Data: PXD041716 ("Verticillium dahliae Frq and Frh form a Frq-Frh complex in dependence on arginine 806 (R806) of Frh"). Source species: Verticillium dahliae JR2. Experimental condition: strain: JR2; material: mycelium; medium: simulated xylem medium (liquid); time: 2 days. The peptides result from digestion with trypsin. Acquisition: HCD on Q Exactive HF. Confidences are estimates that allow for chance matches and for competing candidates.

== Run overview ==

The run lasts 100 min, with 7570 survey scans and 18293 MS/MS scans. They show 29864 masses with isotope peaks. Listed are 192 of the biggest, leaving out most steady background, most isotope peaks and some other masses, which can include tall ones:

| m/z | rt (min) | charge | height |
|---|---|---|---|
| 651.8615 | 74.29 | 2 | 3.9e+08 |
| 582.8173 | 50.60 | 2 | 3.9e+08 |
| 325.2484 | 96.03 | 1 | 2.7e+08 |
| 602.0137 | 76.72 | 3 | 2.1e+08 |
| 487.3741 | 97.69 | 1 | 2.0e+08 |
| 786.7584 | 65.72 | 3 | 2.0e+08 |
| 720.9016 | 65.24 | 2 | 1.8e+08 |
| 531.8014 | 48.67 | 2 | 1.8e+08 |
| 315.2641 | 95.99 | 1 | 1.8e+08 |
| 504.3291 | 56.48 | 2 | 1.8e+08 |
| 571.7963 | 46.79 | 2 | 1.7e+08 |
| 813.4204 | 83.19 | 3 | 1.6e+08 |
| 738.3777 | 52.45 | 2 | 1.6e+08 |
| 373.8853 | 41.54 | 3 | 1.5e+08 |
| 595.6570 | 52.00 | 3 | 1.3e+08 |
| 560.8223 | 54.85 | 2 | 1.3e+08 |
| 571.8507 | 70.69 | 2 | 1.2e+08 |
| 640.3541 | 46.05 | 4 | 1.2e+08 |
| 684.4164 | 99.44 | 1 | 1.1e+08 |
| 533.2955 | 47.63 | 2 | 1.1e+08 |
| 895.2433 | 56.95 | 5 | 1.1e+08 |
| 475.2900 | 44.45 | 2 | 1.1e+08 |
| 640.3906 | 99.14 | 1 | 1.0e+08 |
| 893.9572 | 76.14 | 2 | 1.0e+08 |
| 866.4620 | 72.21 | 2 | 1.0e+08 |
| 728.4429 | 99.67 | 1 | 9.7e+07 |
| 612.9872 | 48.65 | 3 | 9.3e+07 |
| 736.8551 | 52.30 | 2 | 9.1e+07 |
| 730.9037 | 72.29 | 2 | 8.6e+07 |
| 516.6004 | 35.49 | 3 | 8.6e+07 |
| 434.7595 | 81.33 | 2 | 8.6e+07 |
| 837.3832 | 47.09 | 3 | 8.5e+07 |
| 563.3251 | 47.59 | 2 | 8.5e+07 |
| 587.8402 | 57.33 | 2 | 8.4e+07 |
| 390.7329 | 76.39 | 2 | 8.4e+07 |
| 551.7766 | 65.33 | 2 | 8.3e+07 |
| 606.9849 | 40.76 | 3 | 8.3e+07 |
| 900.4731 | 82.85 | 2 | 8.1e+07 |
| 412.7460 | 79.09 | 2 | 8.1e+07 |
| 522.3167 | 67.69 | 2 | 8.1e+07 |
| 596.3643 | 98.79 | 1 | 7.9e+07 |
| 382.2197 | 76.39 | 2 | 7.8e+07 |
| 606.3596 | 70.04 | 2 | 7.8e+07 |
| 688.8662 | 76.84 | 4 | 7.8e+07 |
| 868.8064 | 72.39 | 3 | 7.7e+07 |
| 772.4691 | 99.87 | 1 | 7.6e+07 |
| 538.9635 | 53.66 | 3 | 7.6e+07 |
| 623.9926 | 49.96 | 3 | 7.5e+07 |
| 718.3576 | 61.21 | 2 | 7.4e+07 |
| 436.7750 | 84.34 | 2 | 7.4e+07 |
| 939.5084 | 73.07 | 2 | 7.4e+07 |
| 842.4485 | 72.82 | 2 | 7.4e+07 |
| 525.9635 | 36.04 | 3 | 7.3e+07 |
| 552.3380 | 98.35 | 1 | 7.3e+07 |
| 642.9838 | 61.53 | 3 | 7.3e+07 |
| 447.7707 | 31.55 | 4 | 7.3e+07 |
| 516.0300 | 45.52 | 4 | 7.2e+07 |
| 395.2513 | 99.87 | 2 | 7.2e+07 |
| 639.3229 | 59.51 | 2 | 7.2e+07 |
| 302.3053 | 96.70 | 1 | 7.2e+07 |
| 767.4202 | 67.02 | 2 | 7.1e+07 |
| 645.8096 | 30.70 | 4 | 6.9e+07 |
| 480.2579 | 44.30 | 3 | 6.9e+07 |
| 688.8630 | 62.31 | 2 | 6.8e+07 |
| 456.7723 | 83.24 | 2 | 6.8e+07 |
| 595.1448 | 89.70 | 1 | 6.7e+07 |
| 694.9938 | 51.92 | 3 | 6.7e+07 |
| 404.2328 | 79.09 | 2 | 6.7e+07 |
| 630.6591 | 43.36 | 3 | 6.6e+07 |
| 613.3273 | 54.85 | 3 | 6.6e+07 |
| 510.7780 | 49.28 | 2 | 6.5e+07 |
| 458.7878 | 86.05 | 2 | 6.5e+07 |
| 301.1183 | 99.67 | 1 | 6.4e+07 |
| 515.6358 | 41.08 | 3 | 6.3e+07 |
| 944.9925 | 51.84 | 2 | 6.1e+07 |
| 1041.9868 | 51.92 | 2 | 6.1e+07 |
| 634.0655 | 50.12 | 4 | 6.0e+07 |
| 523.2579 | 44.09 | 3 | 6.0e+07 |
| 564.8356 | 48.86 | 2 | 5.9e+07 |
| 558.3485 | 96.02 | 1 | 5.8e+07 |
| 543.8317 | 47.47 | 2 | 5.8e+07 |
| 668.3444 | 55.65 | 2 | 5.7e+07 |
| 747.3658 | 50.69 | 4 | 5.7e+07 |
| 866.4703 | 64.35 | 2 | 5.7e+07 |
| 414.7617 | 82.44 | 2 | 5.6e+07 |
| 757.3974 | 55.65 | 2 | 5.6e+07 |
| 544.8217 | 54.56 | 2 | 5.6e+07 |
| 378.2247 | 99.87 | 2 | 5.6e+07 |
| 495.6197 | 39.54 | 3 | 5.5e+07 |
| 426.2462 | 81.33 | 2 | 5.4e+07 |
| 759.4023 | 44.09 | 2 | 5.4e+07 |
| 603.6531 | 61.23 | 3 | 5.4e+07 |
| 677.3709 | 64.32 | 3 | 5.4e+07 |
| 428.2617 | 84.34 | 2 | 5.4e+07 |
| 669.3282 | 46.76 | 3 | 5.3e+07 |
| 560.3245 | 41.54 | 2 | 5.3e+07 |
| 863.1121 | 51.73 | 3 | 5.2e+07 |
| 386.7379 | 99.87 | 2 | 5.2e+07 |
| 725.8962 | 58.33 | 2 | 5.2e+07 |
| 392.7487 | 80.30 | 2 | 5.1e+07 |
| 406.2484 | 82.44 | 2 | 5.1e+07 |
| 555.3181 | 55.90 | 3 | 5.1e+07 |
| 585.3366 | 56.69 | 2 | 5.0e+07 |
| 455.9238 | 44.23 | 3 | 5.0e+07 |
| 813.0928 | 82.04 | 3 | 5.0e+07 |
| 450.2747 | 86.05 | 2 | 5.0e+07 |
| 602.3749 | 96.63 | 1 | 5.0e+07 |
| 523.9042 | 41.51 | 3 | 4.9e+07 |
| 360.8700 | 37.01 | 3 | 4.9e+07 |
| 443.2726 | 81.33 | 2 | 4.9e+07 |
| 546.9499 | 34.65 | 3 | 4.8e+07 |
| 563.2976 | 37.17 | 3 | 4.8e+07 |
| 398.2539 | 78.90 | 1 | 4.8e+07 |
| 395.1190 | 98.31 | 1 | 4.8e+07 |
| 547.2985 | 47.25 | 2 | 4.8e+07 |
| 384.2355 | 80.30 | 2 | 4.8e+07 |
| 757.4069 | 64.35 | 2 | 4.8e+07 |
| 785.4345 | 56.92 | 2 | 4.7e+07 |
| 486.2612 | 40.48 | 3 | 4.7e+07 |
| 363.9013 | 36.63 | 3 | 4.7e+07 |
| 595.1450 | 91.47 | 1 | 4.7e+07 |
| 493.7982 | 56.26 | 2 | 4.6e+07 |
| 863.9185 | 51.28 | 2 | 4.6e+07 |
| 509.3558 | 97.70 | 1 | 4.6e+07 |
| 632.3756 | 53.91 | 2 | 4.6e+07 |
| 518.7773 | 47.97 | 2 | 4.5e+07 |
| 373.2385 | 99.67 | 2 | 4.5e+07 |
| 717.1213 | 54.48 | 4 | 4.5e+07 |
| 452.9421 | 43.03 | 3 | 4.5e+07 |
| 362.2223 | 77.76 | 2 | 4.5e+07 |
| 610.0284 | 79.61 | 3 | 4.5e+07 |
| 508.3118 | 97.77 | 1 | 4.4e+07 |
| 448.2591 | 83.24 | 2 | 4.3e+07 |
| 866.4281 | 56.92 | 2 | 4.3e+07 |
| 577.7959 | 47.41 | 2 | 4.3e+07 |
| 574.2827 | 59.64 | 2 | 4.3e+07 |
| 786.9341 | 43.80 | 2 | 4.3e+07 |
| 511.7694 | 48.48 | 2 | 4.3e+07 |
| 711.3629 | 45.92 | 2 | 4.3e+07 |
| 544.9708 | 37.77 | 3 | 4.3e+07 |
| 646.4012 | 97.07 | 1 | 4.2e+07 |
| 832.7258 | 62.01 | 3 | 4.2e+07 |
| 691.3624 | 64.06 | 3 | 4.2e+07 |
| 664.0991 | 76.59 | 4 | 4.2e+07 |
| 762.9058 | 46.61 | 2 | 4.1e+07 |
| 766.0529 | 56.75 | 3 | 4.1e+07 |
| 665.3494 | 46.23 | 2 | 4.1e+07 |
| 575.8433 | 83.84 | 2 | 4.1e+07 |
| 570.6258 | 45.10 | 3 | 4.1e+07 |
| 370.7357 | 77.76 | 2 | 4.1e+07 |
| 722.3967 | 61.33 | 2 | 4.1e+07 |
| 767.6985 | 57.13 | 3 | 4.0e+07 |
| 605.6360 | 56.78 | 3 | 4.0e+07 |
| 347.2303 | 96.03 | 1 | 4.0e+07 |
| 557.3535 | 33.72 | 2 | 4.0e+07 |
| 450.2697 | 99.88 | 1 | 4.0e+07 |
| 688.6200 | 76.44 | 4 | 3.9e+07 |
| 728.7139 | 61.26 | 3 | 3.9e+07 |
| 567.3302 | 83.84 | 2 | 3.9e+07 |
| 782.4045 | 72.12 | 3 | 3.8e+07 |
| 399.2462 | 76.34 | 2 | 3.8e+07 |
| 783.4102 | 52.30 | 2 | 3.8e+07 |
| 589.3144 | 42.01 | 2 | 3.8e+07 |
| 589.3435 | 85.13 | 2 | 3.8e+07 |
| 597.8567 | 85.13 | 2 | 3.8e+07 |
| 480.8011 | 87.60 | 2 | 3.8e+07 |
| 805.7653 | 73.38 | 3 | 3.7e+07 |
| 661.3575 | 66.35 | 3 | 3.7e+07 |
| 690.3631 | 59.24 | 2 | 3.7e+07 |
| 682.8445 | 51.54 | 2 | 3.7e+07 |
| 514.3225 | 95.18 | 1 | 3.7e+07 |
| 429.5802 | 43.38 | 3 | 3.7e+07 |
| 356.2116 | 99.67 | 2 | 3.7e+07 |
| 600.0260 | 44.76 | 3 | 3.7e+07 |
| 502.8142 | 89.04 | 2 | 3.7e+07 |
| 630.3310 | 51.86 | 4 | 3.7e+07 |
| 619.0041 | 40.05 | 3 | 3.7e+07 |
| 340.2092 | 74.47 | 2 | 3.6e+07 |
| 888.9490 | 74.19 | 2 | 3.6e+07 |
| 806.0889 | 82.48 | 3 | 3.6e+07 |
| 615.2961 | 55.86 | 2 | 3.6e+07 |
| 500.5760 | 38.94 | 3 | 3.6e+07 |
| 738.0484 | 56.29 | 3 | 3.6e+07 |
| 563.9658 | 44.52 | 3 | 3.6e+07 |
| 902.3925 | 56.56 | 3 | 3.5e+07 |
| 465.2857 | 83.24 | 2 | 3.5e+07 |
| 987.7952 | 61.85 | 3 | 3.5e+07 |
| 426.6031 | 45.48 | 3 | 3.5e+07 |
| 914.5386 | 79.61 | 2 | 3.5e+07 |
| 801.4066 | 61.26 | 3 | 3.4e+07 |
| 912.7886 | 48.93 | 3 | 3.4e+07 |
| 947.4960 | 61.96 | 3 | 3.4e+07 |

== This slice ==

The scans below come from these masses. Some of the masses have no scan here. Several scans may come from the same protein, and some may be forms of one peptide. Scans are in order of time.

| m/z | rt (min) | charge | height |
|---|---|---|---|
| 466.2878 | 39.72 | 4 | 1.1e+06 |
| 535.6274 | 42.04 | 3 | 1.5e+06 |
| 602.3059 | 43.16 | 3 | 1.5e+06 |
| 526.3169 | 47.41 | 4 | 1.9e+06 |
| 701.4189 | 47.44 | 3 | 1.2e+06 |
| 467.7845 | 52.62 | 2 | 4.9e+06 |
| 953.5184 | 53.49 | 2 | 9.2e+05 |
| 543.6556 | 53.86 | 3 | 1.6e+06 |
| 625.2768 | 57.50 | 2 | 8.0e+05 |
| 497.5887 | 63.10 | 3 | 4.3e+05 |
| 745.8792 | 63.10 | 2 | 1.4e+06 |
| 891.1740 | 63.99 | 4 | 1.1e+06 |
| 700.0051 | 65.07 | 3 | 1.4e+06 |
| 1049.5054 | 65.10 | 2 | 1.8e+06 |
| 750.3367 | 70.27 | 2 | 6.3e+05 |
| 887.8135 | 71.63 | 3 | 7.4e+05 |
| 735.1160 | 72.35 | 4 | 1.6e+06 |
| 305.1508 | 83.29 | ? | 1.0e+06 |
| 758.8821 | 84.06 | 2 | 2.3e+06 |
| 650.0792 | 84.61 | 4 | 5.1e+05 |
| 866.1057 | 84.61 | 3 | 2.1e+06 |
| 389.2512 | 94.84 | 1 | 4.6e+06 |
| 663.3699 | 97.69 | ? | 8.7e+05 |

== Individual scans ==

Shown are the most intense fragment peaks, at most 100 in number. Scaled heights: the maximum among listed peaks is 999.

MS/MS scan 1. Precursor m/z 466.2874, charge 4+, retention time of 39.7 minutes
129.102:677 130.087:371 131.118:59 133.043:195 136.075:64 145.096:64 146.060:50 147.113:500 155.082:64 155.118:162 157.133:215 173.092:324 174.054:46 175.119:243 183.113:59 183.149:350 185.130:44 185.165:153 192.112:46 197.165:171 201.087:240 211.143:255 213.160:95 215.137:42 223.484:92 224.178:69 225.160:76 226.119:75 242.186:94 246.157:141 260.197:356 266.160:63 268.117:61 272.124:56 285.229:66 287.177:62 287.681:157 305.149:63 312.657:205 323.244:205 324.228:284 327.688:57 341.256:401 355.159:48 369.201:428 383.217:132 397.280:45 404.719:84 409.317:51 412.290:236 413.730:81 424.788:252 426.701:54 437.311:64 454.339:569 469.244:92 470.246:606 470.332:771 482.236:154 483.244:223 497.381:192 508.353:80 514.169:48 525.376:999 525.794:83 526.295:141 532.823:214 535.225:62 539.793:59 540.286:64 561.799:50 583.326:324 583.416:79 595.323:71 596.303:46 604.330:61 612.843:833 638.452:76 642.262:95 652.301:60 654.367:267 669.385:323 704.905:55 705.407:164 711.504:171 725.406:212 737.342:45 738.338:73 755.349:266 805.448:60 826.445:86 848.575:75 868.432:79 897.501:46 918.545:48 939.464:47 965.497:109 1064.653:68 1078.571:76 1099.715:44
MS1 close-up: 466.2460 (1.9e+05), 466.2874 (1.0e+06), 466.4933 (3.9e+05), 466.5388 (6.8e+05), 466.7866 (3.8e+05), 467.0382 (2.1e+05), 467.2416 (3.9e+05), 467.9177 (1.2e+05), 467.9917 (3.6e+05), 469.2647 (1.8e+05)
Suggested sequence: KLVIALC(cam)SEHKIPLIK - firm
Source protein: 40S ribosomal protein S12 (BJF96_g9969, A0A2J8D1Z1)
Peak labels: 129.102 -> y1-H2O | 130.087 -> y1-NH3 | 133.043 -> Imm-C(cam) | 147.113 -> y1 | 157.133 -> int. IA-CO | 183.149 -> int. IP-CO | 185.130 -> int. IA | 185.165 -> int. LV-CO | 211.143 -> int. IP | 213.160 -> int. LV | 224.178 -> b2-H2O | 225.160 -> b2-NH3 | 242.186 -> b2 | 260.197 -> y2 | 266.160 -> int. HK | 323.244 -> b3-H2O | 324.228 -> b3-NH3 | 341.256 -> b3 | 397.280 -> int. LVIA | 424.788 -> y7 2+ | 437.311 -> b4-NH3 | 454.339 -> b4 | 470.332 -> y4 | 482.236 -> int. SEHK | 497.381 -> a5 | 508.353 -> b5-NH3 | 514.169 -> int. C(cam)SEH | 525.376 -> b5 | 532.823 -> y9 2+ | 583.416 -> y5 | 604.330 -> y10-NH3 2+ | 612.843 -> y10 2+ | 638.452 -> b6 | 669.385 -> y11 2+ | 704.905 -> y12 2+ | 711.504 -> y6 | 848.575 -> y7 | 1064.653 -> y9

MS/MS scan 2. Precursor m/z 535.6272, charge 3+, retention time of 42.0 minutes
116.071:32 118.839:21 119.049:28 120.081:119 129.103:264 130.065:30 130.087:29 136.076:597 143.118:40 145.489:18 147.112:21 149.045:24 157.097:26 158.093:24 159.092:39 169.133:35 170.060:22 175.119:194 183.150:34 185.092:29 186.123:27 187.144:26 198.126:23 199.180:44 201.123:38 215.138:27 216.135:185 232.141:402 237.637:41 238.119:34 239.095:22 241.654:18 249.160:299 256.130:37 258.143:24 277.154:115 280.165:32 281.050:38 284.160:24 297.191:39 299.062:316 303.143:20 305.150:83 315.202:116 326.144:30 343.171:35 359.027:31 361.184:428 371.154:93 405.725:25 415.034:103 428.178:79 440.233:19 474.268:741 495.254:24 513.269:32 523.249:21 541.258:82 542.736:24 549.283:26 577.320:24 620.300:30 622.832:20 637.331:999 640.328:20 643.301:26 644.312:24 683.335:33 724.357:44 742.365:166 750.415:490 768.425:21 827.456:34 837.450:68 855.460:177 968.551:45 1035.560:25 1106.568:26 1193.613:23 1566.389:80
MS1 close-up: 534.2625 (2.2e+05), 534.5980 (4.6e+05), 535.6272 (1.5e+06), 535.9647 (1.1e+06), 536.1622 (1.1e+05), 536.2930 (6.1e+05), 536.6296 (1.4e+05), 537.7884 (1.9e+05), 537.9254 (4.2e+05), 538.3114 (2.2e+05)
Suggested sequence: SKVPSAN(deam)GILYLEGR - firm
Source protein: Xaa-Pro aminopeptidase (BJF96_g9930, A0AA44W8P1)
Peak labels: 136.076 -> Imm-Y | 157.097 -> int. PS-CO | 158.093 -> y1-NH3 | 175.119 -> y1 | 185.092 -> int. PS | 198.126 -> b2-H2O | 216.135 -> b2 | 232.141 -> y2 | 237.637 -> y4 2+ | 238.119 -> int. PSA-H2O | 256.130 -> int. PSA | 277.154 -> b6-NH3 2+ | 284.160 -> int. VPS | 297.191 -> b3-H2O | 315.202 -> b3 | 343.171 -> y3-H2O | 361.184 -> y3 | 371.154 -> int. PSAN(deam) | 428.178 -> int. PSAN(deam)G | 474.268 -> y4 | 620.300 -> y5-NH3 | 637.331 -> y5 | 724.357 -> b8-H2O | 742.365 -> b8 | 750.415 -> y6 | 837.450 -> b9-H2O | 855.460 -> b9 | 968.551 -> b10 | 1035.560 -> y9 | 1193.613 -> y11

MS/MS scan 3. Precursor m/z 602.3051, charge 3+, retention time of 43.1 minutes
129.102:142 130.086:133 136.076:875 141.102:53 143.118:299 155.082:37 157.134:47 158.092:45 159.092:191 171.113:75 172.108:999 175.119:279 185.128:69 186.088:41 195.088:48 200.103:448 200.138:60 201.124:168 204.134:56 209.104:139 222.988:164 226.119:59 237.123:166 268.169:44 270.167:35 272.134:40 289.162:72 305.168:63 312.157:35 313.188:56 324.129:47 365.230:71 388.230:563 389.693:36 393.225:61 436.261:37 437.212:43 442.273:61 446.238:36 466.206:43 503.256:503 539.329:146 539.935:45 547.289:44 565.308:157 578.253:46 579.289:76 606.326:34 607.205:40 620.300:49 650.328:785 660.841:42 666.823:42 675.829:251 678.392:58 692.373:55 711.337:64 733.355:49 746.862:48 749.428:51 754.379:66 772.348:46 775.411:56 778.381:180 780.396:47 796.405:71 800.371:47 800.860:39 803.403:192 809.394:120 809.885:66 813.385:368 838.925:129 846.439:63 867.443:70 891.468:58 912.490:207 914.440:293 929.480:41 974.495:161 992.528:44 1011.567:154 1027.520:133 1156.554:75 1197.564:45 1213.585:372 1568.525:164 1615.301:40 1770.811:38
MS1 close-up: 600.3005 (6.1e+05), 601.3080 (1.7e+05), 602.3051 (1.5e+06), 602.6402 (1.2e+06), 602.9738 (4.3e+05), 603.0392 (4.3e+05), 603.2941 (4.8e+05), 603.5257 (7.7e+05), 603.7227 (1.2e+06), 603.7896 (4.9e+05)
Suggested sequence: (cam)-AALAAHGELTYFDVNR - fair
Source protein: Uncharacterized protein (VDGE_05932, A0A444RZJ4), if the peptide is right
Peak labels: 136.076 -> Imm-Y | 157.134 -> int. AL-CO | 158.092 -> y1-NH3 | 172.108 -> a2 | 175.119 -> y1 | 185.128 -> int. AL | 195.088 -> int. HG | 200.103 -> b2 | 209.104 -> int. AH | 272.134 -> y2-NH3 | 289.162 -> y2 | 313.188 -> b3 | 324.129 -> int. HGE | 388.230 -> y3 | 389.693 -> b8 2+ | 393.225 -> int. LAAH | 437.212 -> int. HGEL | 446.238 -> b9 2+ | 503.256 -> y4 | 650.328 -> y5 | 666.823 -> y11-H2O 2+ | 675.829 -> y11 2+ | 711.337 -> y12 2+ | 746.862 -> y13 2+ | 778.381 -> b8 | 803.403 -> y14 2+ | 813.385 -> y6 | 838.925 -> y15 2+ | 891.468 -> b9 | 914.440 -> y7 | 974.495 -> b10-H2O | 992.528 -> b10 | 1027.520 -> y8 | 1156.554 -> y9 | 1213.585 -> y10

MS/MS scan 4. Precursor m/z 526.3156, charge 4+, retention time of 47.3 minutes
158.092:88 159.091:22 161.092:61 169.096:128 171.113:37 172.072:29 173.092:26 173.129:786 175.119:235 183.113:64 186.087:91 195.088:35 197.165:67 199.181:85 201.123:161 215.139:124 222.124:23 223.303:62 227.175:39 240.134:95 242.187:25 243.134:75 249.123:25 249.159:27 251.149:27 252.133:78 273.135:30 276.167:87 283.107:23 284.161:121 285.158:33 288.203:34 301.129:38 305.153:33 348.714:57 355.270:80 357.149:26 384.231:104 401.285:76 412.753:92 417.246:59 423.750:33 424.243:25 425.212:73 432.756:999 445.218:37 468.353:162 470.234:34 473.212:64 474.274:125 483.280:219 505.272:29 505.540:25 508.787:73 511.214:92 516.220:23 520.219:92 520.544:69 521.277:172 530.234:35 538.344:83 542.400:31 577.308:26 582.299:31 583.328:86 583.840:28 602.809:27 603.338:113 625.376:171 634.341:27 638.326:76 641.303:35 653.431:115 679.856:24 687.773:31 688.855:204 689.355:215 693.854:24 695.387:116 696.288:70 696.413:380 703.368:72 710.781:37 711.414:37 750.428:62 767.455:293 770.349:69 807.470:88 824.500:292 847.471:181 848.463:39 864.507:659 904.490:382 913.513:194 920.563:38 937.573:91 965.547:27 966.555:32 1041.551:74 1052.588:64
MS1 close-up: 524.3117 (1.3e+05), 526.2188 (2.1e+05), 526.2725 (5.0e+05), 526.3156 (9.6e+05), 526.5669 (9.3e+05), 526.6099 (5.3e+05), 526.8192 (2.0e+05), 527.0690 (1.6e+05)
Suggested sequence: KLLIGQNGILSTPAASHIIR - firm
Source protein: Phosphoglucomutase (BJF96_g7742, A0A2J8FEV0)
Peak labels: 158.092 -> y1-NH3 | 169.096 -> int. PA | 171.113 -> int. IG | 172.072 -> int. NG | 173.129 -> int. LS-CO | 175.119 -> y1 | 183.113 -> int. LS-H2O | 186.087 -> int. GQ | 199.181 -> int. LL-CO | 201.123 -> int. LS | 227.175 -> int. LL | 240.134 -> int. PAA | 242.187 -> b2 | 251.149 -> int. HI | 288.203 -> y2 | 348.714 -> y6 2+ | 355.270 -> b3 | 357.149 -> int. GQNG | 384.231 -> y7 2+ | 401.285 -> y3 | 412.753 -> b8 2+ | 423.750 -> y8-H2O 2+ | 424.243 -> y8-NH3 2+ | 432.756 -> y8 2+ | 468.353 -> b4 | 474.274 -> y9-H2O 2+ | 483.280 -> y9 2+ | 538.344 -> y4 | 577.308 -> int. PAASHI | 583.328 -> y11 2+ | 625.376 -> y5 | 653.431 -> b6 | 696.413 -> y6 | 750.428 -> y7-NH3 | 767.455 -> y7 | 807.470 -> b8-NH3 | 824.500 -> b8 | 847.471 -> y8-NH3 | 864.507 -> y8 | 920.563 -> b9-NH3 | 937.573 -> b9 | 965.547 -> y9 | 966.555 -> y9 isotope | 1052.588 -> y10

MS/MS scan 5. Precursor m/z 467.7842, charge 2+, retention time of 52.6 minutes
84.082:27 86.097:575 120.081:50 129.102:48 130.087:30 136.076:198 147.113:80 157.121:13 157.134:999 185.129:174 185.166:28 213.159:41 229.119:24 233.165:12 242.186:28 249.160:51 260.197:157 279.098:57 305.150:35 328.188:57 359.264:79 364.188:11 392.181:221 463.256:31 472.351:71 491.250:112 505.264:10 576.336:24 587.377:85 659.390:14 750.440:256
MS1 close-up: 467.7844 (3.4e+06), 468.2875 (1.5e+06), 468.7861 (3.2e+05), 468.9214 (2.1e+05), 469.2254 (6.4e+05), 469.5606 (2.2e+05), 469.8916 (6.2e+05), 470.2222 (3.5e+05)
Suggested sequence: AIYDIVLK - firm
Source protein: Xaa-Pro aminopeptidase (BJF96_g9930, A0AA44W8P1)
Peak labels: 84.082 -> Imm-K-NH3 | 86.097 -> Imm-L/I | 129.102 -> y1-H2O | 130.087 -> y1-NH3 | 136.076 -> Imm-Y | 147.113 -> y1 | 157.134 -> a2 | 185.129 -> b2 | 185.166 -> int. IV-CO | 213.159 -> int. IV | 229.119 -> int. DI | 242.186 -> y2-H2O | 260.197 -> y2 | 279.098 -> int. YD | 328.188 -> int. DIV | 359.264 -> y3 | 392.181 -> int. IYD | 472.351 -> y4 | 491.250 -> int. YDIV | 505.264 -> int. IYDI | 587.377 -> y5 | 750.440 -> y6

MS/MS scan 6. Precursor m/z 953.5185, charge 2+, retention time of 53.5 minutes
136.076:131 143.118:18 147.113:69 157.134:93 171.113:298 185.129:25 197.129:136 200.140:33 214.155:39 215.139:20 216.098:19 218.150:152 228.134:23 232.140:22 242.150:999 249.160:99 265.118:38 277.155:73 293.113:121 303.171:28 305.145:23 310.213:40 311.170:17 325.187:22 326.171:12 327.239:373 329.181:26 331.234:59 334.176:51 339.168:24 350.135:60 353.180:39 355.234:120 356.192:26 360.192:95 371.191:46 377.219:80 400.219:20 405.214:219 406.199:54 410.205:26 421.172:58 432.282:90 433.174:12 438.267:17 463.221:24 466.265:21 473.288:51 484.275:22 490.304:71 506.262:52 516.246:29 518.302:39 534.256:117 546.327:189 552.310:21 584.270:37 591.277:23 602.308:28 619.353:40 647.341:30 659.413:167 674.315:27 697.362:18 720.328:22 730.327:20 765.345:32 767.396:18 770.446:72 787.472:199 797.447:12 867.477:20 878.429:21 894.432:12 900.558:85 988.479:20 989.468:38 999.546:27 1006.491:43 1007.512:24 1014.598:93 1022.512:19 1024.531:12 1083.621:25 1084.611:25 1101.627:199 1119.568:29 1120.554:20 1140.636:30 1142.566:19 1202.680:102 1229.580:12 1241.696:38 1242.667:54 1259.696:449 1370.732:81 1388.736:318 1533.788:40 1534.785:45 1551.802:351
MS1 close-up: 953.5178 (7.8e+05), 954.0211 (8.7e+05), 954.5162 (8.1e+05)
Suggested sequence: IGAIYEGTSNIQLNTIAK - firm
Source protein: Short/branched chain specific acyl-CoA dehydrogenase, mitochondrial (VDGE_09908, A0A444RS09)
Peak labels: 136.076 -> Imm-Y | 143.118 -> a2 | 147.113 -> y1 | 157.134 -> int. AI-CO | 171.113 -> b2 | 185.129 -> int. AI | 197.129 -> int. TI-H2O | 200.140 -> y2-H2O | 214.155 -> a3 | 215.139 -> int. TI | 216.098 -> int. NT | 218.150 -> y2 | 228.134 -> int. NI | 242.150 -> b3 | 249.160 -> int. IY-CO | 265.118 -> int. YE-CO | 277.155 -> int. IY | 293.113 -> int. YE | 311.170 -> int. LNT-H2O | 327.239 -> a4 | 329.181 -> int. LNT | 331.234 -> y3 | 350.135 -> int. YEG | 355.234 -> b4 | 356.192 -> int. NIQ | 400.219 -> int. NTIA | 405.214 -> int. GAIY | 406.199 -> int. IYE | 432.282 -> y4 | 463.221 -> int. IYEG | 490.304 -> a5 | 518.302 -> b5 | 546.327 -> y5 | 647.341 -> b6 | 659.413 -> y6 | 767.396 -> y14-H2O 2+ | 770.446 -> y7-NH3 | 787.472 -> y7 | 900.558 -> y8 | 988.479 -> b10-H2O | 1006.491 -> b10 | 1014.598 -> y9 | 1083.621 -> y10-H2O | 1101.627 -> y10 | 1119.568 -> b11 | 1202.680 -> y11 | 1241.696 -> y12-H2O | 1242.667 -> y12-NH3 | 1259.696 -> y12 | 1370.732 -> y13-H2O | 1388.736 -> y13 | 1533.788 -> y14-H2O | 1534.785 -> y14-NH3 | 1551.802 -> y14

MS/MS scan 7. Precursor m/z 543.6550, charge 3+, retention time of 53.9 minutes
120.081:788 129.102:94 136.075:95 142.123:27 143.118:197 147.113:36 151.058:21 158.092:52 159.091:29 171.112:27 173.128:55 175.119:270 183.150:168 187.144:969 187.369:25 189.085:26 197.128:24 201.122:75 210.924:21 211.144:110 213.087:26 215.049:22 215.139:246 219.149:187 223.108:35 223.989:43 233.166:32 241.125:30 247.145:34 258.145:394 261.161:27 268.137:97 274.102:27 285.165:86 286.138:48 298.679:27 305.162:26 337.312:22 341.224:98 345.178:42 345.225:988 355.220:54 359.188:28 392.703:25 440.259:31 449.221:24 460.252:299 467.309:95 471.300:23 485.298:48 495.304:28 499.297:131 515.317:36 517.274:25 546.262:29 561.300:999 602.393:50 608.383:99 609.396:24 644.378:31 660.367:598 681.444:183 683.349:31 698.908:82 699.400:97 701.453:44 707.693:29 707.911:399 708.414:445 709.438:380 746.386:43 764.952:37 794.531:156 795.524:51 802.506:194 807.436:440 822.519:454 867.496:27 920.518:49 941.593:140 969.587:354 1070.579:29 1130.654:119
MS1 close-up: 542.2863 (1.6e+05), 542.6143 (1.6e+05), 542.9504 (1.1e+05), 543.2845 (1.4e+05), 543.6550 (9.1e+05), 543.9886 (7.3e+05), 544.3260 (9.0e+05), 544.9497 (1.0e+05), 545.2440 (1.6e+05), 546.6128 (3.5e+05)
Suggested sequence: TLQRPILFVTDGLR - firm
Source protein: galacturonan 1,4-alpha-galacturonidase (BJF96_g3779, A0A2J8CUH7)
Peak labels: 120.081 -> Imm-F | 143.118 -> int. GL-CO | 158.092 -> y1-NH3 | 171.112 -> int. GL | 173.128 -> int. VT-CO | 175.119 -> y1 | 183.150 -> int. PI-CO | 187.144 -> a2 | 197.128 -> b2-H2O | 201.122 -> int. VT | 211.144 -> int. PI | 215.139 -> b2 | 219.149 -> int. FV-CO | 233.166 -> int. LF-CO | 247.145 -> int. FV | 261.161 -> int. LF | 274.102 -> int. TDG | 285.165 -> int. QR | 286.138 -> int. DGL | 298.679 -> b5 2+ | 345.225 -> y3 | 355.220 -> b6 2+ | 460.252 -> y4 | 471.300 -> int. PILF | 485.298 -> b8 2+ | 495.304 -> int. LQRP | 499.297 -> b4 | 561.300 -> y5 | 660.367 -> y6 | 681.444 -> a6 | 698.908 -> y12-H2O 2+ | 699.400 -> y12-NH3 2+ | 707.911 -> y12 2+ | 708.414 -> y12 2+ isotope | 709.438 -> b6 | 807.436 -> y7 | 822.519 -> b7 | 920.518 -> y8 | 941.593 -> a8 | 969.587 -> b8 | 1130.654 -> y10

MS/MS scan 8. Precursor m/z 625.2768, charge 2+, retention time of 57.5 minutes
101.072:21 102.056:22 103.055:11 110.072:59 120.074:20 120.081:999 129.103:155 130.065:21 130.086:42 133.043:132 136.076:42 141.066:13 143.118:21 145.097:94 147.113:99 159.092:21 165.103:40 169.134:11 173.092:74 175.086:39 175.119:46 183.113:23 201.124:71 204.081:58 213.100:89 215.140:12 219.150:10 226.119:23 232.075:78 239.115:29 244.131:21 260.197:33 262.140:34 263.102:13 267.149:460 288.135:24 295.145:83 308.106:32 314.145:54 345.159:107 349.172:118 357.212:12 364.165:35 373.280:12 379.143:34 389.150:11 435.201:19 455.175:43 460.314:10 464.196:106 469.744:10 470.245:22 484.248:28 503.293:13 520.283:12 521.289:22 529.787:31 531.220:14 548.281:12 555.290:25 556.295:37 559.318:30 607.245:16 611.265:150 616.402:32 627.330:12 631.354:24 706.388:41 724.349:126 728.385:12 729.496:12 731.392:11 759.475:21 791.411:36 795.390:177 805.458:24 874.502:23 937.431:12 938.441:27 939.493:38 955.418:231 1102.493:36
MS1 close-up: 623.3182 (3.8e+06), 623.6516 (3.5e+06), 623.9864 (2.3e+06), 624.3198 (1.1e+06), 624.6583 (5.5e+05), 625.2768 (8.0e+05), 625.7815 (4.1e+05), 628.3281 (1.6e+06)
Suggested sequence: FFC(cam)ALFDSDK - good
Source protein: Phosphoglucomutase (BJF96_g7742, A0A2J8FEV0)
Peak labels: 120.081 -> Imm-F | 129.103 -> y1-H2O | 130.086 -> y1-NH3 | 133.043 -> Imm-C(cam) | 147.113 -> y1 | 204.081 -> int. C(cam)A-CO | 232.075 -> int. C(cam)A | 244.131 -> y2-H2O | 262.140 -> y2 | 263.102 -> int. FD | 267.149 -> a2 | 295.145 -> b2 | 308.106 -> int. FC(cam) | 345.159 -> int. C(cam)AL | 349.172 -> y3 | 379.143 -> int. FC(cam)A | 455.175 -> b3 | 464.196 -> y4 | 611.265 -> y5 | 724.349 -> y6 | 795.390 -> y7 | 955.418 -> y8 | 1102.493 -> y9

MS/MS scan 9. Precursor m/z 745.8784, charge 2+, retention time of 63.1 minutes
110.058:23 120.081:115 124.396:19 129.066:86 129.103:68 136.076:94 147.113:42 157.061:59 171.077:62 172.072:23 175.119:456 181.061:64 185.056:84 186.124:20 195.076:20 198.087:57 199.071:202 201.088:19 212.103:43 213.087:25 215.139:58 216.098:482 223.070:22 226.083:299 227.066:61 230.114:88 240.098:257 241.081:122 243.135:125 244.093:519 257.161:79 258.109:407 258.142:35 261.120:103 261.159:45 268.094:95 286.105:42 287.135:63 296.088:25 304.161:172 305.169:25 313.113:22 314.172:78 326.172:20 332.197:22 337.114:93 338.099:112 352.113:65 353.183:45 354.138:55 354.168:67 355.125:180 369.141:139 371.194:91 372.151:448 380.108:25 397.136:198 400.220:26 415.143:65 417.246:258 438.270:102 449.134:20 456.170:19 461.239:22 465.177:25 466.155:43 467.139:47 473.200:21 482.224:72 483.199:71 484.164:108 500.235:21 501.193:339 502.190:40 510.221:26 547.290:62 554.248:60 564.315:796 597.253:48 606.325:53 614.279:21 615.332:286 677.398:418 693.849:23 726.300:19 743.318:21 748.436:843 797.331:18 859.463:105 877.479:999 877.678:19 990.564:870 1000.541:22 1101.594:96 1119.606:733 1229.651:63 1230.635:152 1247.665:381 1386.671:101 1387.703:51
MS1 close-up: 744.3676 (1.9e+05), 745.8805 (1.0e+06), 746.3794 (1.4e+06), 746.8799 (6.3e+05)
Suggested sequence: NEQELEAIFLER - firm
Source protein: Xaa-Pro aminopeptidase (BJF96_g9930, A0AA44W8P1)
Peak labels: 120.081 -> Imm-F | 175.119 -> y1 | 201.088 -> int. EA | 215.139 -> int. EL-CO | 216.098 -> a2 | 226.083 -> b2-H2O | 227.066 -> b2-NH3 | 230.114 -> int. EQ-CO | 240.098 -> int. EQ-H2O | 243.135 -> int. EL | 244.093 -> b2 | 258.109 -> int. EQ | 261.159 -> int. IF | 287.135 -> y2-NH3 | 304.161 -> y2 | 314.172 -> int. LEA | 332.197 -> int. AIF | 353.183 -> int. QEL-H2O | 354.138 -> b3-H2O | 355.125 -> b3-NH3 | 371.194 -> int. QEL | 372.151 -> b3 | 400.220 -> y3-NH3 | 417.246 -> y3 | 461.239 -> int. EAIF | 473.200 -> a4 | 484.164 -> b4-NH3 | 500.235 -> int. EQEL | 501.193 -> b4 | 547.290 -> y4-NH3 | 564.315 -> y4 | 597.253 -> b5-NH3 | 614.279 -> b5 | 615.332 -> y10-H2O 2+ | 677.398 -> y5 | 726.300 -> b6-NH3 | 743.318 -> b6 | 748.436 -> y6 | 797.331 -> b7-NH3 | 859.463 -> y7-H2O | 877.479 -> y7 | 990.564 -> y8 | 1101.594 -> y9-H2O | 1119.606 -> y9 | 1229.651 -> y10-H2O | 1230.635 -> y10-NH3 | 1247.665 -> y10

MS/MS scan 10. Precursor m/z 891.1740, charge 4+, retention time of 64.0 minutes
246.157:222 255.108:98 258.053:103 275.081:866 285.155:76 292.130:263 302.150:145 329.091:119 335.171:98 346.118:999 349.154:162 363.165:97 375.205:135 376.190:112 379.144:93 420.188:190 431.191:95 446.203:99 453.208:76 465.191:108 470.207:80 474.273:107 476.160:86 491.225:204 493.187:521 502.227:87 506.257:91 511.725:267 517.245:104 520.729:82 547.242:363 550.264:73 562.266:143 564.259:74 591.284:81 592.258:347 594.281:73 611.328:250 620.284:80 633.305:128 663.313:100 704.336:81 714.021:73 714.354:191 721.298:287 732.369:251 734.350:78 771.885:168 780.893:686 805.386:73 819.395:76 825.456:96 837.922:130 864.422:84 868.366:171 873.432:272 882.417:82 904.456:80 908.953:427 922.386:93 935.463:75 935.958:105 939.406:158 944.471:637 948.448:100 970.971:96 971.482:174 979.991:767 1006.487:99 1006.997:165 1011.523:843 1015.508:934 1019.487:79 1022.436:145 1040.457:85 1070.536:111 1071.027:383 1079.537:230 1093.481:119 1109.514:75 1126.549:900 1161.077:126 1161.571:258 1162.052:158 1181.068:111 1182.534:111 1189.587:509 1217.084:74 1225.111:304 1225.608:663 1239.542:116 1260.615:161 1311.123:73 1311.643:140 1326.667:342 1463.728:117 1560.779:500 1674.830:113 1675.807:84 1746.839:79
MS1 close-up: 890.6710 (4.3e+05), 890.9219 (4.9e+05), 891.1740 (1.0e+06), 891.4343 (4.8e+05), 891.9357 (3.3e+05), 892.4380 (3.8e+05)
Suggested sequence: NC(cam)AFVEFATAAGYQAAAAANPHTVN(deam)GETIHVEAR with an M+2 precursor - good
Source protein: Uncharacterized protein (VDGE_05932, A0A444RZJ4)
Peak labels: 246.157 -> y2 | 258.053 -> b2-NH3 | 275.081 -> b2 | 285.155 -> int. AAAA | 292.130 -> int. YQ | 329.091 -> b3-NH3 | 346.118 -> b3 | 349.154 -> int. GYQ | 363.165 -> int. YQA | 375.205 -> y3 | 376.190 -> y10 3+ | 379.144 -> int. C(cam)AF | 420.188 -> int. AGYQ | 453.208 -> int. HTVN(deam) | 465.191 -> a4 | 474.273 -> y4 | 476.160 -> b4-NH3 | 493.187 -> b4 | 550.264 -> int. PHTVN(deam) | 564.259 -> a5 | 592.258 -> b5 | 611.328 -> y5 | 721.298 -> b6 | 732.369 -> y13 2+ | 771.885 -> y14-H2O 2+ | 780.893 -> y14 2+ | 825.456 -> y7 | 837.922 -> y15 2+ | 864.422 -> y16-H2O 2+ | 868.366 -> b7 | 873.432 -> y16 2+ | 908.953 -> y17 2+ | 922.386 -> b8-NH3 | 935.463 -> y18-H2O 2+ | 935.958 -> y18-NH3 2+ | 939.406 -> b8 | 944.471 -> y18 2+ | 971.482 -> y19-NH3 2+ | 979.991 -> y19 2+ | 1006.997 -> y20-NH3 2+ | 1011.523 -> y9 | 1015.508 -> y20 2+ | 1022.436 -> b9-H2O | 1040.457 -> b9 | 1070.536 -> y21-H2O 2+ | 1071.027 -> y21-NH3 2+ | 1079.537 -> y21 2+ | 1093.481 -> b10-H2O | 1109.514 -> y10-NH3 | 1126.549 -> y10 | 1161.077 -> y22 2+ | 1161.571 -> y22 2+ isotope | 1181.068 -> y23-NH3 2+ | 1182.534 -> b11 | 1189.587 -> y23 2+ | 1225.111 -> y24 2+ | 1225.608 -> y11 | 1239.542 -> b12 | 1260.615 -> y25 2+ | 1326.667 -> y12 | 1463.728 -> y13 | 1560.779 -> y14 | 1674.830 -> y15

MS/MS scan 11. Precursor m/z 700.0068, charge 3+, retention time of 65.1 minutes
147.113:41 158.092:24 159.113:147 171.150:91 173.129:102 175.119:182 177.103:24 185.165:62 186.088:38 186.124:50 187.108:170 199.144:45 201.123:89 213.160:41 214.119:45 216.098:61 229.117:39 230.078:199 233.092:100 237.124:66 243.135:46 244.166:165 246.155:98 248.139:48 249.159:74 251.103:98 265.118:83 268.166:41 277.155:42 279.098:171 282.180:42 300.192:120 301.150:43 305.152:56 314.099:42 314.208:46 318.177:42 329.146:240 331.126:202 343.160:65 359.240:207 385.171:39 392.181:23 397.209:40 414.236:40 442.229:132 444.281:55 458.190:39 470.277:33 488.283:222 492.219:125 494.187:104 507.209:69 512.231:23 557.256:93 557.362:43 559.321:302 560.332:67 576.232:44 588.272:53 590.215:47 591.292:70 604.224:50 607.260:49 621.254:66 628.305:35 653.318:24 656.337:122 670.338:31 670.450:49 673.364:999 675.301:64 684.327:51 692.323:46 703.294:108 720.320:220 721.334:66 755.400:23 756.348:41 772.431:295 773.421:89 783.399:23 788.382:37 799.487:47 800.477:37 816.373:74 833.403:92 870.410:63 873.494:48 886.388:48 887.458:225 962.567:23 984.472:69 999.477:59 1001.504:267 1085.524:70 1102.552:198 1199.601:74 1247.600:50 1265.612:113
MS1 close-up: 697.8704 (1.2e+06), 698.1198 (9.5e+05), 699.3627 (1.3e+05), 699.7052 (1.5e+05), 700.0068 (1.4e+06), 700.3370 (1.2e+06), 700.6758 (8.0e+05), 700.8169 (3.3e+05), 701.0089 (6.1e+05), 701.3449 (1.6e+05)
Suggested sequence: YDIDNVLYTNDVNAELAR - firm
Source protein: Xaa-Pro aminopeptidase (BJF96_g9930, A0AA44W8P1)
Peak labels: 158.092 -> y1-NH3 | 175.119 -> y1 | 185.165 -> int. VL-CO | 186.088 -> int. NA | 186.124 -> int. NV-CO | 201.123 -> int. DI-CO | 213.160 -> int. VL | 214.119 -> int. NV | 216.098 -> int. TN | 229.117 -> int. DI | 230.078 -> int. DN | 237.124 -> int. YT-CO | 243.135 -> int. EL | 246.155 -> y2 | 249.159 -> int. LY-CO | 251.103 -> a2 | 265.118 -> int. YT | 277.155 -> int. LY | 279.098 -> b2 | 329.146 -> int. DNV | 331.126 -> int. TND | 343.160 -> int. IDN | 359.240 -> y3 | 392.181 -> b3 | 442.229 -> int. IDNV | 458.190 -> int. DIDN | 470.277 -> y4-H2O | 488.283 -> y4 | 494.187 -> int. YTND | 507.209 -> b4 | 559.321 -> y5 | 604.224 -> b5-NH3 | 621.254 -> b5 | 656.337 -> y6-NH3 | 673.364 -> y6 | 692.323 -> a6 | 703.294 -> b6-NH3 | 720.320 -> b6 | 755.400 -> y7-NH3 | 772.431 -> y7 | 816.373 -> b7-NH3 | 833.403 -> b7 | 887.458 -> y8 | 984.472 -> y9-NH3 | 1001.504 -> y9 | 1085.524 -> y10-NH3 | 1102.552 -> y10 | 1247.600 -> y11-H2O | 1265.612 -> y11

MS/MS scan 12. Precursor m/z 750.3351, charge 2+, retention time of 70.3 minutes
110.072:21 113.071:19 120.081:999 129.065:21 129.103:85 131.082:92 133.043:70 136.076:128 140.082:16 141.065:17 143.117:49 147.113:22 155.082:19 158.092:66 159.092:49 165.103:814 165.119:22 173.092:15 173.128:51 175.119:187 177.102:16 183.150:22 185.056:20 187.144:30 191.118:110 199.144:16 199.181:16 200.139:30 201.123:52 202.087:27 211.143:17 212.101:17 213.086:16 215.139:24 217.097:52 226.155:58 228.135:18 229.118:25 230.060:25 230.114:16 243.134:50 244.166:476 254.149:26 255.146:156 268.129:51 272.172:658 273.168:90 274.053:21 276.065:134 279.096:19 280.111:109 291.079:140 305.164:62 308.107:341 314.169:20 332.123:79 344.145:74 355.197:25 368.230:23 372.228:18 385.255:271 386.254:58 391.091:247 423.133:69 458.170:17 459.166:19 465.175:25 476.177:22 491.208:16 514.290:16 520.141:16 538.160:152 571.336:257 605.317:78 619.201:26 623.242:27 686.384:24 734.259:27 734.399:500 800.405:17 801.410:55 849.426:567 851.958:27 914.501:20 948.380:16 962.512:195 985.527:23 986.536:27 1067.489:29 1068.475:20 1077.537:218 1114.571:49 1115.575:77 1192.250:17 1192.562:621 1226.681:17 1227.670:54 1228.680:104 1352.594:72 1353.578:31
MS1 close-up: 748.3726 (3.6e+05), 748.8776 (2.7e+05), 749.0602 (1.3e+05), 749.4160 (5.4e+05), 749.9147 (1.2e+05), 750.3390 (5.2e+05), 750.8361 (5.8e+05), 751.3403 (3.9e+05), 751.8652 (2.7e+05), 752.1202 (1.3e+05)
Suggested sequence: FC(cam)DDIDYWLPR - firm
Source protein: galacturonan 1,4-alpha-galacturonidase (BJF96_g3779, A0A2J8CUH7)
Peak labels: 120.081 -> Imm-F | 133.043 -> Imm-C(cam) | 136.076 -> Imm-Y | 158.092 -> y1-NH3 | 159.092 -> Imm-W | 175.119 -> y1 | 183.150 -> int. LP-CO | 201.123 -> int. DI-CO | 211.143 -> int. LP | 229.118 -> int. DI | 255.146 -> y2-NH3 | 272.172 -> y2 | 276.065 -> int. C(cam)D | 279.096 -> int. DY | 280.111 -> a2 | 308.107 -> b2 | 344.145 -> int. DDI | 368.230 -> y3-NH3 | 385.255 -> y3 | 391.091 -> int. C(cam)DD | 423.133 -> b3 | 465.175 -> int. DYW | 538.160 -> b4 | 571.336 -> y4 | 734.399 -> y5 | 849.426 -> y6 | 962.512 -> y7 | 1077.537 -> y8 | 1192.562 -> y9 | 1352.594 -> y10

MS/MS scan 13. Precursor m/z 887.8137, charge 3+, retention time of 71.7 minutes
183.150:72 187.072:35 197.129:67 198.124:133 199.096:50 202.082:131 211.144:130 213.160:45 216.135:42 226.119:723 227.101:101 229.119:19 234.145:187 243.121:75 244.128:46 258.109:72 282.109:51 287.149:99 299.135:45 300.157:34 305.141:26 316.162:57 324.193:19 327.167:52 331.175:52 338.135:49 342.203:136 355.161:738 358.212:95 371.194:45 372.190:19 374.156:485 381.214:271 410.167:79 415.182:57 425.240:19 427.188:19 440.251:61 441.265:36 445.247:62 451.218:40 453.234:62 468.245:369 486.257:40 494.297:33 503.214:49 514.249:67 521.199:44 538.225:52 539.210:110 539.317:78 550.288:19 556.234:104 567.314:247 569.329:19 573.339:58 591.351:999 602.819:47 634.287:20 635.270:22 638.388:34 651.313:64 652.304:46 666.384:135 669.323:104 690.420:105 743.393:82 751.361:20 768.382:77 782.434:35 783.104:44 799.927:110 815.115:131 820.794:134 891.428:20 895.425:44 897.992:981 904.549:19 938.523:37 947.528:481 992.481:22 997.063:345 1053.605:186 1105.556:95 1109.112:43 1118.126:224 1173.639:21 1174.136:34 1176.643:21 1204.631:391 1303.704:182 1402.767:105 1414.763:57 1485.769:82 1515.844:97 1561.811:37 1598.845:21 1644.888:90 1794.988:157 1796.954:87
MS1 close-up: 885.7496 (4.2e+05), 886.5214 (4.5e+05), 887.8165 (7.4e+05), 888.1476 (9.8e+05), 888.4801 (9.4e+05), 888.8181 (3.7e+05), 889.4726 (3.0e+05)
Suggested sequence: no reliable match

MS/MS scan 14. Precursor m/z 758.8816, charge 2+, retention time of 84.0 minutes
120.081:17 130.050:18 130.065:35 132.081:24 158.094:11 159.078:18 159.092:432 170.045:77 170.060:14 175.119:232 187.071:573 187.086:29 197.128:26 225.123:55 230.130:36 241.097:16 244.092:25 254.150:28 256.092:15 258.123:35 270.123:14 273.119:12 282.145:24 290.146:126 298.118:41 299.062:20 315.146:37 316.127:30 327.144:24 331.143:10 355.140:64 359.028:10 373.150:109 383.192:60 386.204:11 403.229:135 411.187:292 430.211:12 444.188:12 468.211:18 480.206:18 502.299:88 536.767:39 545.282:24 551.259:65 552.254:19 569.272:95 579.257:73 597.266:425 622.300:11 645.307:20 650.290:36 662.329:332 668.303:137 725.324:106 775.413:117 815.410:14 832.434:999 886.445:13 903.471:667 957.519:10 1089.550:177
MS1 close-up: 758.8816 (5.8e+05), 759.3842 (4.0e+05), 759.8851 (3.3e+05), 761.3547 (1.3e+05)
Suggested sequence: QLGEWAGLC(cam)VLDR - firm
Source protein: 40S ribosomal protein S12 (BJF96_g9969, A0A2J8D1Z1)
Peak labels: 158.094 -> y1-NH3 | 159.078 -> int. GE-CO | 159.092 -> Imm-W | 175.119 -> y1 | 187.071 -> int. GE | 225.123 -> b2-NH3 | 230.130 -> int. WA-CO | 258.123 -> int. WA | 273.119 -> y2-NH3 | 282.145 -> b3-NH3 | 290.146 -> y2 | 298.118 -> int. EW-H2O | 315.146 -> int. WAG | 316.127 -> int. EW | 331.143 -> int. GLC(cam) | 355.140 -> int. GEW-H2O | 373.150 -> int. GEW | 386.204 -> y3-NH3 | 403.229 -> y3 | 411.187 -> b4-NH3 | 430.211 -> int. GLC(cam)V | 444.188 -> int. GEWA | 502.299 -> y4 | 536.767 -> y9-NH3 2+ | 545.282 -> y9 2+ | 597.266 -> b5-NH3 | 645.307 -> y5-NH3 | 662.329 -> y5 | 668.303 -> b6-NH3 | 725.324 -> b7-NH3 | 775.413 -> y6 | 815.410 -> y7-NH3 | 832.434 -> y7 | 886.445 -> y8-NH3 | 903.471 -> y8 | 1089.550 -> y9

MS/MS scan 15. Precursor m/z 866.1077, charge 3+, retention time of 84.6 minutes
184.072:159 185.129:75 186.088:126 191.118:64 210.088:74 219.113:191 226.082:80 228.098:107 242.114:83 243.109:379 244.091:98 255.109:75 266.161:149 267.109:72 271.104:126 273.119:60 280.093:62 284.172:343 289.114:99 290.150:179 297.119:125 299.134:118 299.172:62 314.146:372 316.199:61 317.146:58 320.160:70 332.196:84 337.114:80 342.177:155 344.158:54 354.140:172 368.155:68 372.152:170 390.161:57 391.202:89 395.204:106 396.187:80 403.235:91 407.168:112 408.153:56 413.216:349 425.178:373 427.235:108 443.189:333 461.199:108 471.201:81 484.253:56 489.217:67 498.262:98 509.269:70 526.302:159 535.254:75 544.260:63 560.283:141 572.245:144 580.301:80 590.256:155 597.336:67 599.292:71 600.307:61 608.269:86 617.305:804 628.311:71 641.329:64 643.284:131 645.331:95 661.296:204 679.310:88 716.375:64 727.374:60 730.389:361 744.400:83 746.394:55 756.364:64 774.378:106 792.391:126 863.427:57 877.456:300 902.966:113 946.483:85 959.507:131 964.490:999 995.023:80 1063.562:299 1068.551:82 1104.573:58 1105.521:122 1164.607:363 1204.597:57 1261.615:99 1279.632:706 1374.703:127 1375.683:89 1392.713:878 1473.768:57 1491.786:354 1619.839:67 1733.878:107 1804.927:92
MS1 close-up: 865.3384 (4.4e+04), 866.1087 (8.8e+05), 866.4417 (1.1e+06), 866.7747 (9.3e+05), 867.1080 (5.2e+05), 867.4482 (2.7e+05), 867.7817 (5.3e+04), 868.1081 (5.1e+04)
Suggested sequence: GSGSTAFAIANQVLDTVSFIGFEHK - firm
Source protein: Xaa-Pro aminopeptidase (BJF96_g9930, A0AA44W8P1)
Peak labels: 184.072 -> b3-H2O | 185.129 -> int. AI | 186.088 -> int. AN | 191.118 -> int. AF-CO | 219.113 -> int. AF | 243.109 -> int. NQ | 266.161 -> y2-H2O | 267.109 -> int. EH | 271.104 -> b4-H2O | 284.172 -> y2 | 289.114 -> b4 | 290.150 -> int. AFA | 299.172 -> int. IAN | 314.146 -> int. ANQ | 317.146 -> int. GSTA | 320.160 -> int. TAF | 332.196 -> int. FAI | 342.177 -> int. NQV | 372.152 -> b5-H2O | 390.161 -> b5 | 395.204 -> y3-H2O | 396.187 -> y3-NH3 | 403.235 -> int. AFAI | 413.216 -> y3 | 443.189 -> b6-H2O | 461.199 -> b6 | 471.201 -> int. GFEH | 560.283 -> y4 | 590.256 -> b7-H2O | 599.292 -> y5-H2O | 608.269 -> b7 | 617.305 -> y5 | 661.296 -> b8-H2O | 679.310 -> b8 | 730.389 -> y6 | 746.394 -> y13 2+ | 774.378 -> b9-H2O | 792.391 -> b9 | 863.427 -> b10 | 877.456 -> y7 | 902.966 -> y16 2+ | 946.483 -> y8-H2O | 959.507 -> y17 2+ | 964.490 -> y8 | 995.023 -> y18 2+ | 1063.562 -> y9 | 1068.551 -> y19 2+ | 1105.521 -> b12 | 1164.607 -> y10 | 1204.597 -> b13 | 1261.615 -> y11-H2O | 1279.632 -> y11 | 1374.703 -> y12-H2O | 1375.683 -> y12-NH3 | 1392.713 -> y12 | 1473.768 -> y13-H2O | 1491.786 -> y13 | 1619.839 -> y14 | 1733.878 -> y15 | 1804.927 -> y16

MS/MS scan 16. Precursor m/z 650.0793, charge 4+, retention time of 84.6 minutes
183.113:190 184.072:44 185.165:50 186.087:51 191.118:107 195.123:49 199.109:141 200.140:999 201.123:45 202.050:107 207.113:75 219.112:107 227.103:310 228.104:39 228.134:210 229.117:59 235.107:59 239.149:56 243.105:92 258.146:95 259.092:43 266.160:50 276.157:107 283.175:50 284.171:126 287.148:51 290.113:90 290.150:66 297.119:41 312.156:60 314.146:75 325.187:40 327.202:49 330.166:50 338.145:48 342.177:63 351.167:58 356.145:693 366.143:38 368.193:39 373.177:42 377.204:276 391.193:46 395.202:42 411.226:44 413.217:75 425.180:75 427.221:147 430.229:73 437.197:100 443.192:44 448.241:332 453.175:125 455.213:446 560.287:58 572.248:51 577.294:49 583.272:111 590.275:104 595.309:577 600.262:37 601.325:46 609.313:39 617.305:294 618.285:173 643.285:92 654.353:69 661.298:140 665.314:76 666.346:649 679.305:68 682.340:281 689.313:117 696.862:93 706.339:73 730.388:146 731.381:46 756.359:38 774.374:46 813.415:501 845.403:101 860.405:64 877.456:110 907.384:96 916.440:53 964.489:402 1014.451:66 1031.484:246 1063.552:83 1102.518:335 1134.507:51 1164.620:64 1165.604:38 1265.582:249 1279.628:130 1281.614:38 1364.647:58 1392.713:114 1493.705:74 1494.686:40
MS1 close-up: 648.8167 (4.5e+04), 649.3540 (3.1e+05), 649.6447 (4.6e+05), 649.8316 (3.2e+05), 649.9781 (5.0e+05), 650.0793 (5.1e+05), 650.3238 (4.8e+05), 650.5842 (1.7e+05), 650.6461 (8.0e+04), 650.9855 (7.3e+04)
Suggested sequence: GSGSTAFAIAN(deam)QVLDTVSFIGFEHK - tentative; else GSGSTAFAIANQVLDTVSFIGFEHK with an M+1 precursor - speculative; else GSGSTAFAIANQ(deam)VLDTVSFIGFEHK - speculative
Source protein: Xaa-Pro aminopeptidase (BJF96_g9930, A0AA44W8P1)
Peak labels under the best match: 184.072 -> b3-H2O | 207.113 -> y3 2+ | 266.160 -> y2-H2O | 284.171 -> y2 | 395.202 -> y3-H2O | 413.217 -> y3 | 427.221 -> y11 3+ | 430.229 -> y7-H2O 2+ | 443.192 -> b6-H2O | 560.287 -> y4 | 617.305 -> y5 | 661.298 -> b8-H2O | 679.305 -> b8 | 696.862 -> y12 2+ | 730.388 -> y6 | 774.374 -> b9-H2O | 845.403 -> b10-H2O | 877.456 -> y7 | 964.489 -> y8 | 1063.552 -> y9 | 1164.620 -> y10 | 1279.628 -> y11 | 1392.713 -> y12

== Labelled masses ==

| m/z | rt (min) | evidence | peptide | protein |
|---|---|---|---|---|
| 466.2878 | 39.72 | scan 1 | KLVIALC(cam)SEHKIPLIK | 40S ribosomal protein S12 (A0A2J8D1Z1) |
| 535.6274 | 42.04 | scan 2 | SKVPSAN(deam)GILYLEGR | Xaa-Pro aminopeptidase (A0AA44W8P1) |
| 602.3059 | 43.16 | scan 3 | (cam)-AALAAHGELTYFDVNR (uncertain) | Uncharacterized protein (A0A444RZJ4), if the peptide is right |
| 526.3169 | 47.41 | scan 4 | KLLIGQNGILSTPAASHIIR | Phosphoglucomutase (A0A2J8FEV0) |
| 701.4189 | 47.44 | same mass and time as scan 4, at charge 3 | KLLIGQNGILSTPAASHIIR | Phosphoglucomutase (A0A2J8FEV0) |
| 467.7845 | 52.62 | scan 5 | AIYDIVLK | Xaa-Pro aminopeptidase (A0AA44W8P1) |
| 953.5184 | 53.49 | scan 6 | IGAIYEGTSNIQLNTIAK | Short/branched chain specific acyl-CoA dehydrogenase, mitochondrial (A0A444RS09) |
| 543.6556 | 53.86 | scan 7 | TLQRPILFVTDGLR | galacturonan 1,4-alpha-galacturonidase (A0A2J8CUH7) |
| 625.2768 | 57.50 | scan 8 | FFC(cam)ALFDSDK | Phosphoglucomutase (A0A2J8FEV0) |
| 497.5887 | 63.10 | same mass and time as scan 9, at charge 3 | NEQELEAIFLER | Xaa-Pro aminopeptidase (A0AA44W8P1) |
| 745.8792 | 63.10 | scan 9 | NEQELEAIFLER | Xaa-Pro aminopeptidase (A0AA44W8P1) |
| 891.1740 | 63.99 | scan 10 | NC(cam)AFVEFATAAGYQAAAAANPHTVN(deam)GETIHVEAR with an M+2 precursor | Uncharacterized protein (A0A444RZJ4) |
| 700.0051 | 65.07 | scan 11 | YDIDNVLYTNDVNAELAR | Xaa-Pro aminopeptidase (A0AA44W8P1) |
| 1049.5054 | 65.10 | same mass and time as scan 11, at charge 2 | YDIDNVLYTNDVNAELAR | Xaa-Pro aminopeptidase (A0AA44W8P1) |
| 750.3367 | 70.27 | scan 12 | FC(cam)DDIDYWLPR | galacturonan 1,4-alpha-galacturonidase (A0A2J8CUH7) |
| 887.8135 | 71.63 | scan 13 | not assigned | - |
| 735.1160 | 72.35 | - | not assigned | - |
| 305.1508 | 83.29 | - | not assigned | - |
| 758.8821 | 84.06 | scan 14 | QLGEWAGLC(cam)VLDR | 40S ribosomal protein S12 (A0A2J8D1Z1) |
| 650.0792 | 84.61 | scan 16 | GSGSTAFAIAN(deam)QVLDTVSFIGFEHK (uncertain) | Xaa-Pro aminopeptidase (A0AA44W8P1) |
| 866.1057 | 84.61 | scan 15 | GSGSTAFAIANQVLDTVSFIGFEHK | Xaa-Pro aminopeptidase (A0AA44W8P1) |
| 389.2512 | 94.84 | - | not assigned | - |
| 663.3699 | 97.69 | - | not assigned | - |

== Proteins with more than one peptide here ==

- Scans 1 and 14: 2 peptides of 40S ribosomal protein S12 (BJF96_g9969, A0A2J8D1Z1). These scans cover residues 79-94 and 100-112 of its 148 residues.
- Scans 2, 5, 9, 11, 15 and 16: 5 peptides of Xaa-Pro aminopeptidase (BJF96_g9930, A0AA44W8P1). These scans cover residues 27-41, 111-128, 132-156, 203-214 and 284-291 of its 460 residues.
- Scans 4 and 8: 2 peptides of Phosphoglucomutase (BJF96_g7742, A0A2J8FEV0). These scans cover residues 82-101 and 350-359 of its 553 residues.
- Scans 7 and 12: 2 peptides of galacturonan 1,4-alpha-galacturonidase (BJF96_g3779, A0A2J8CUH7). These scans cover residues 106-116 and 162-175 of its 435 residues.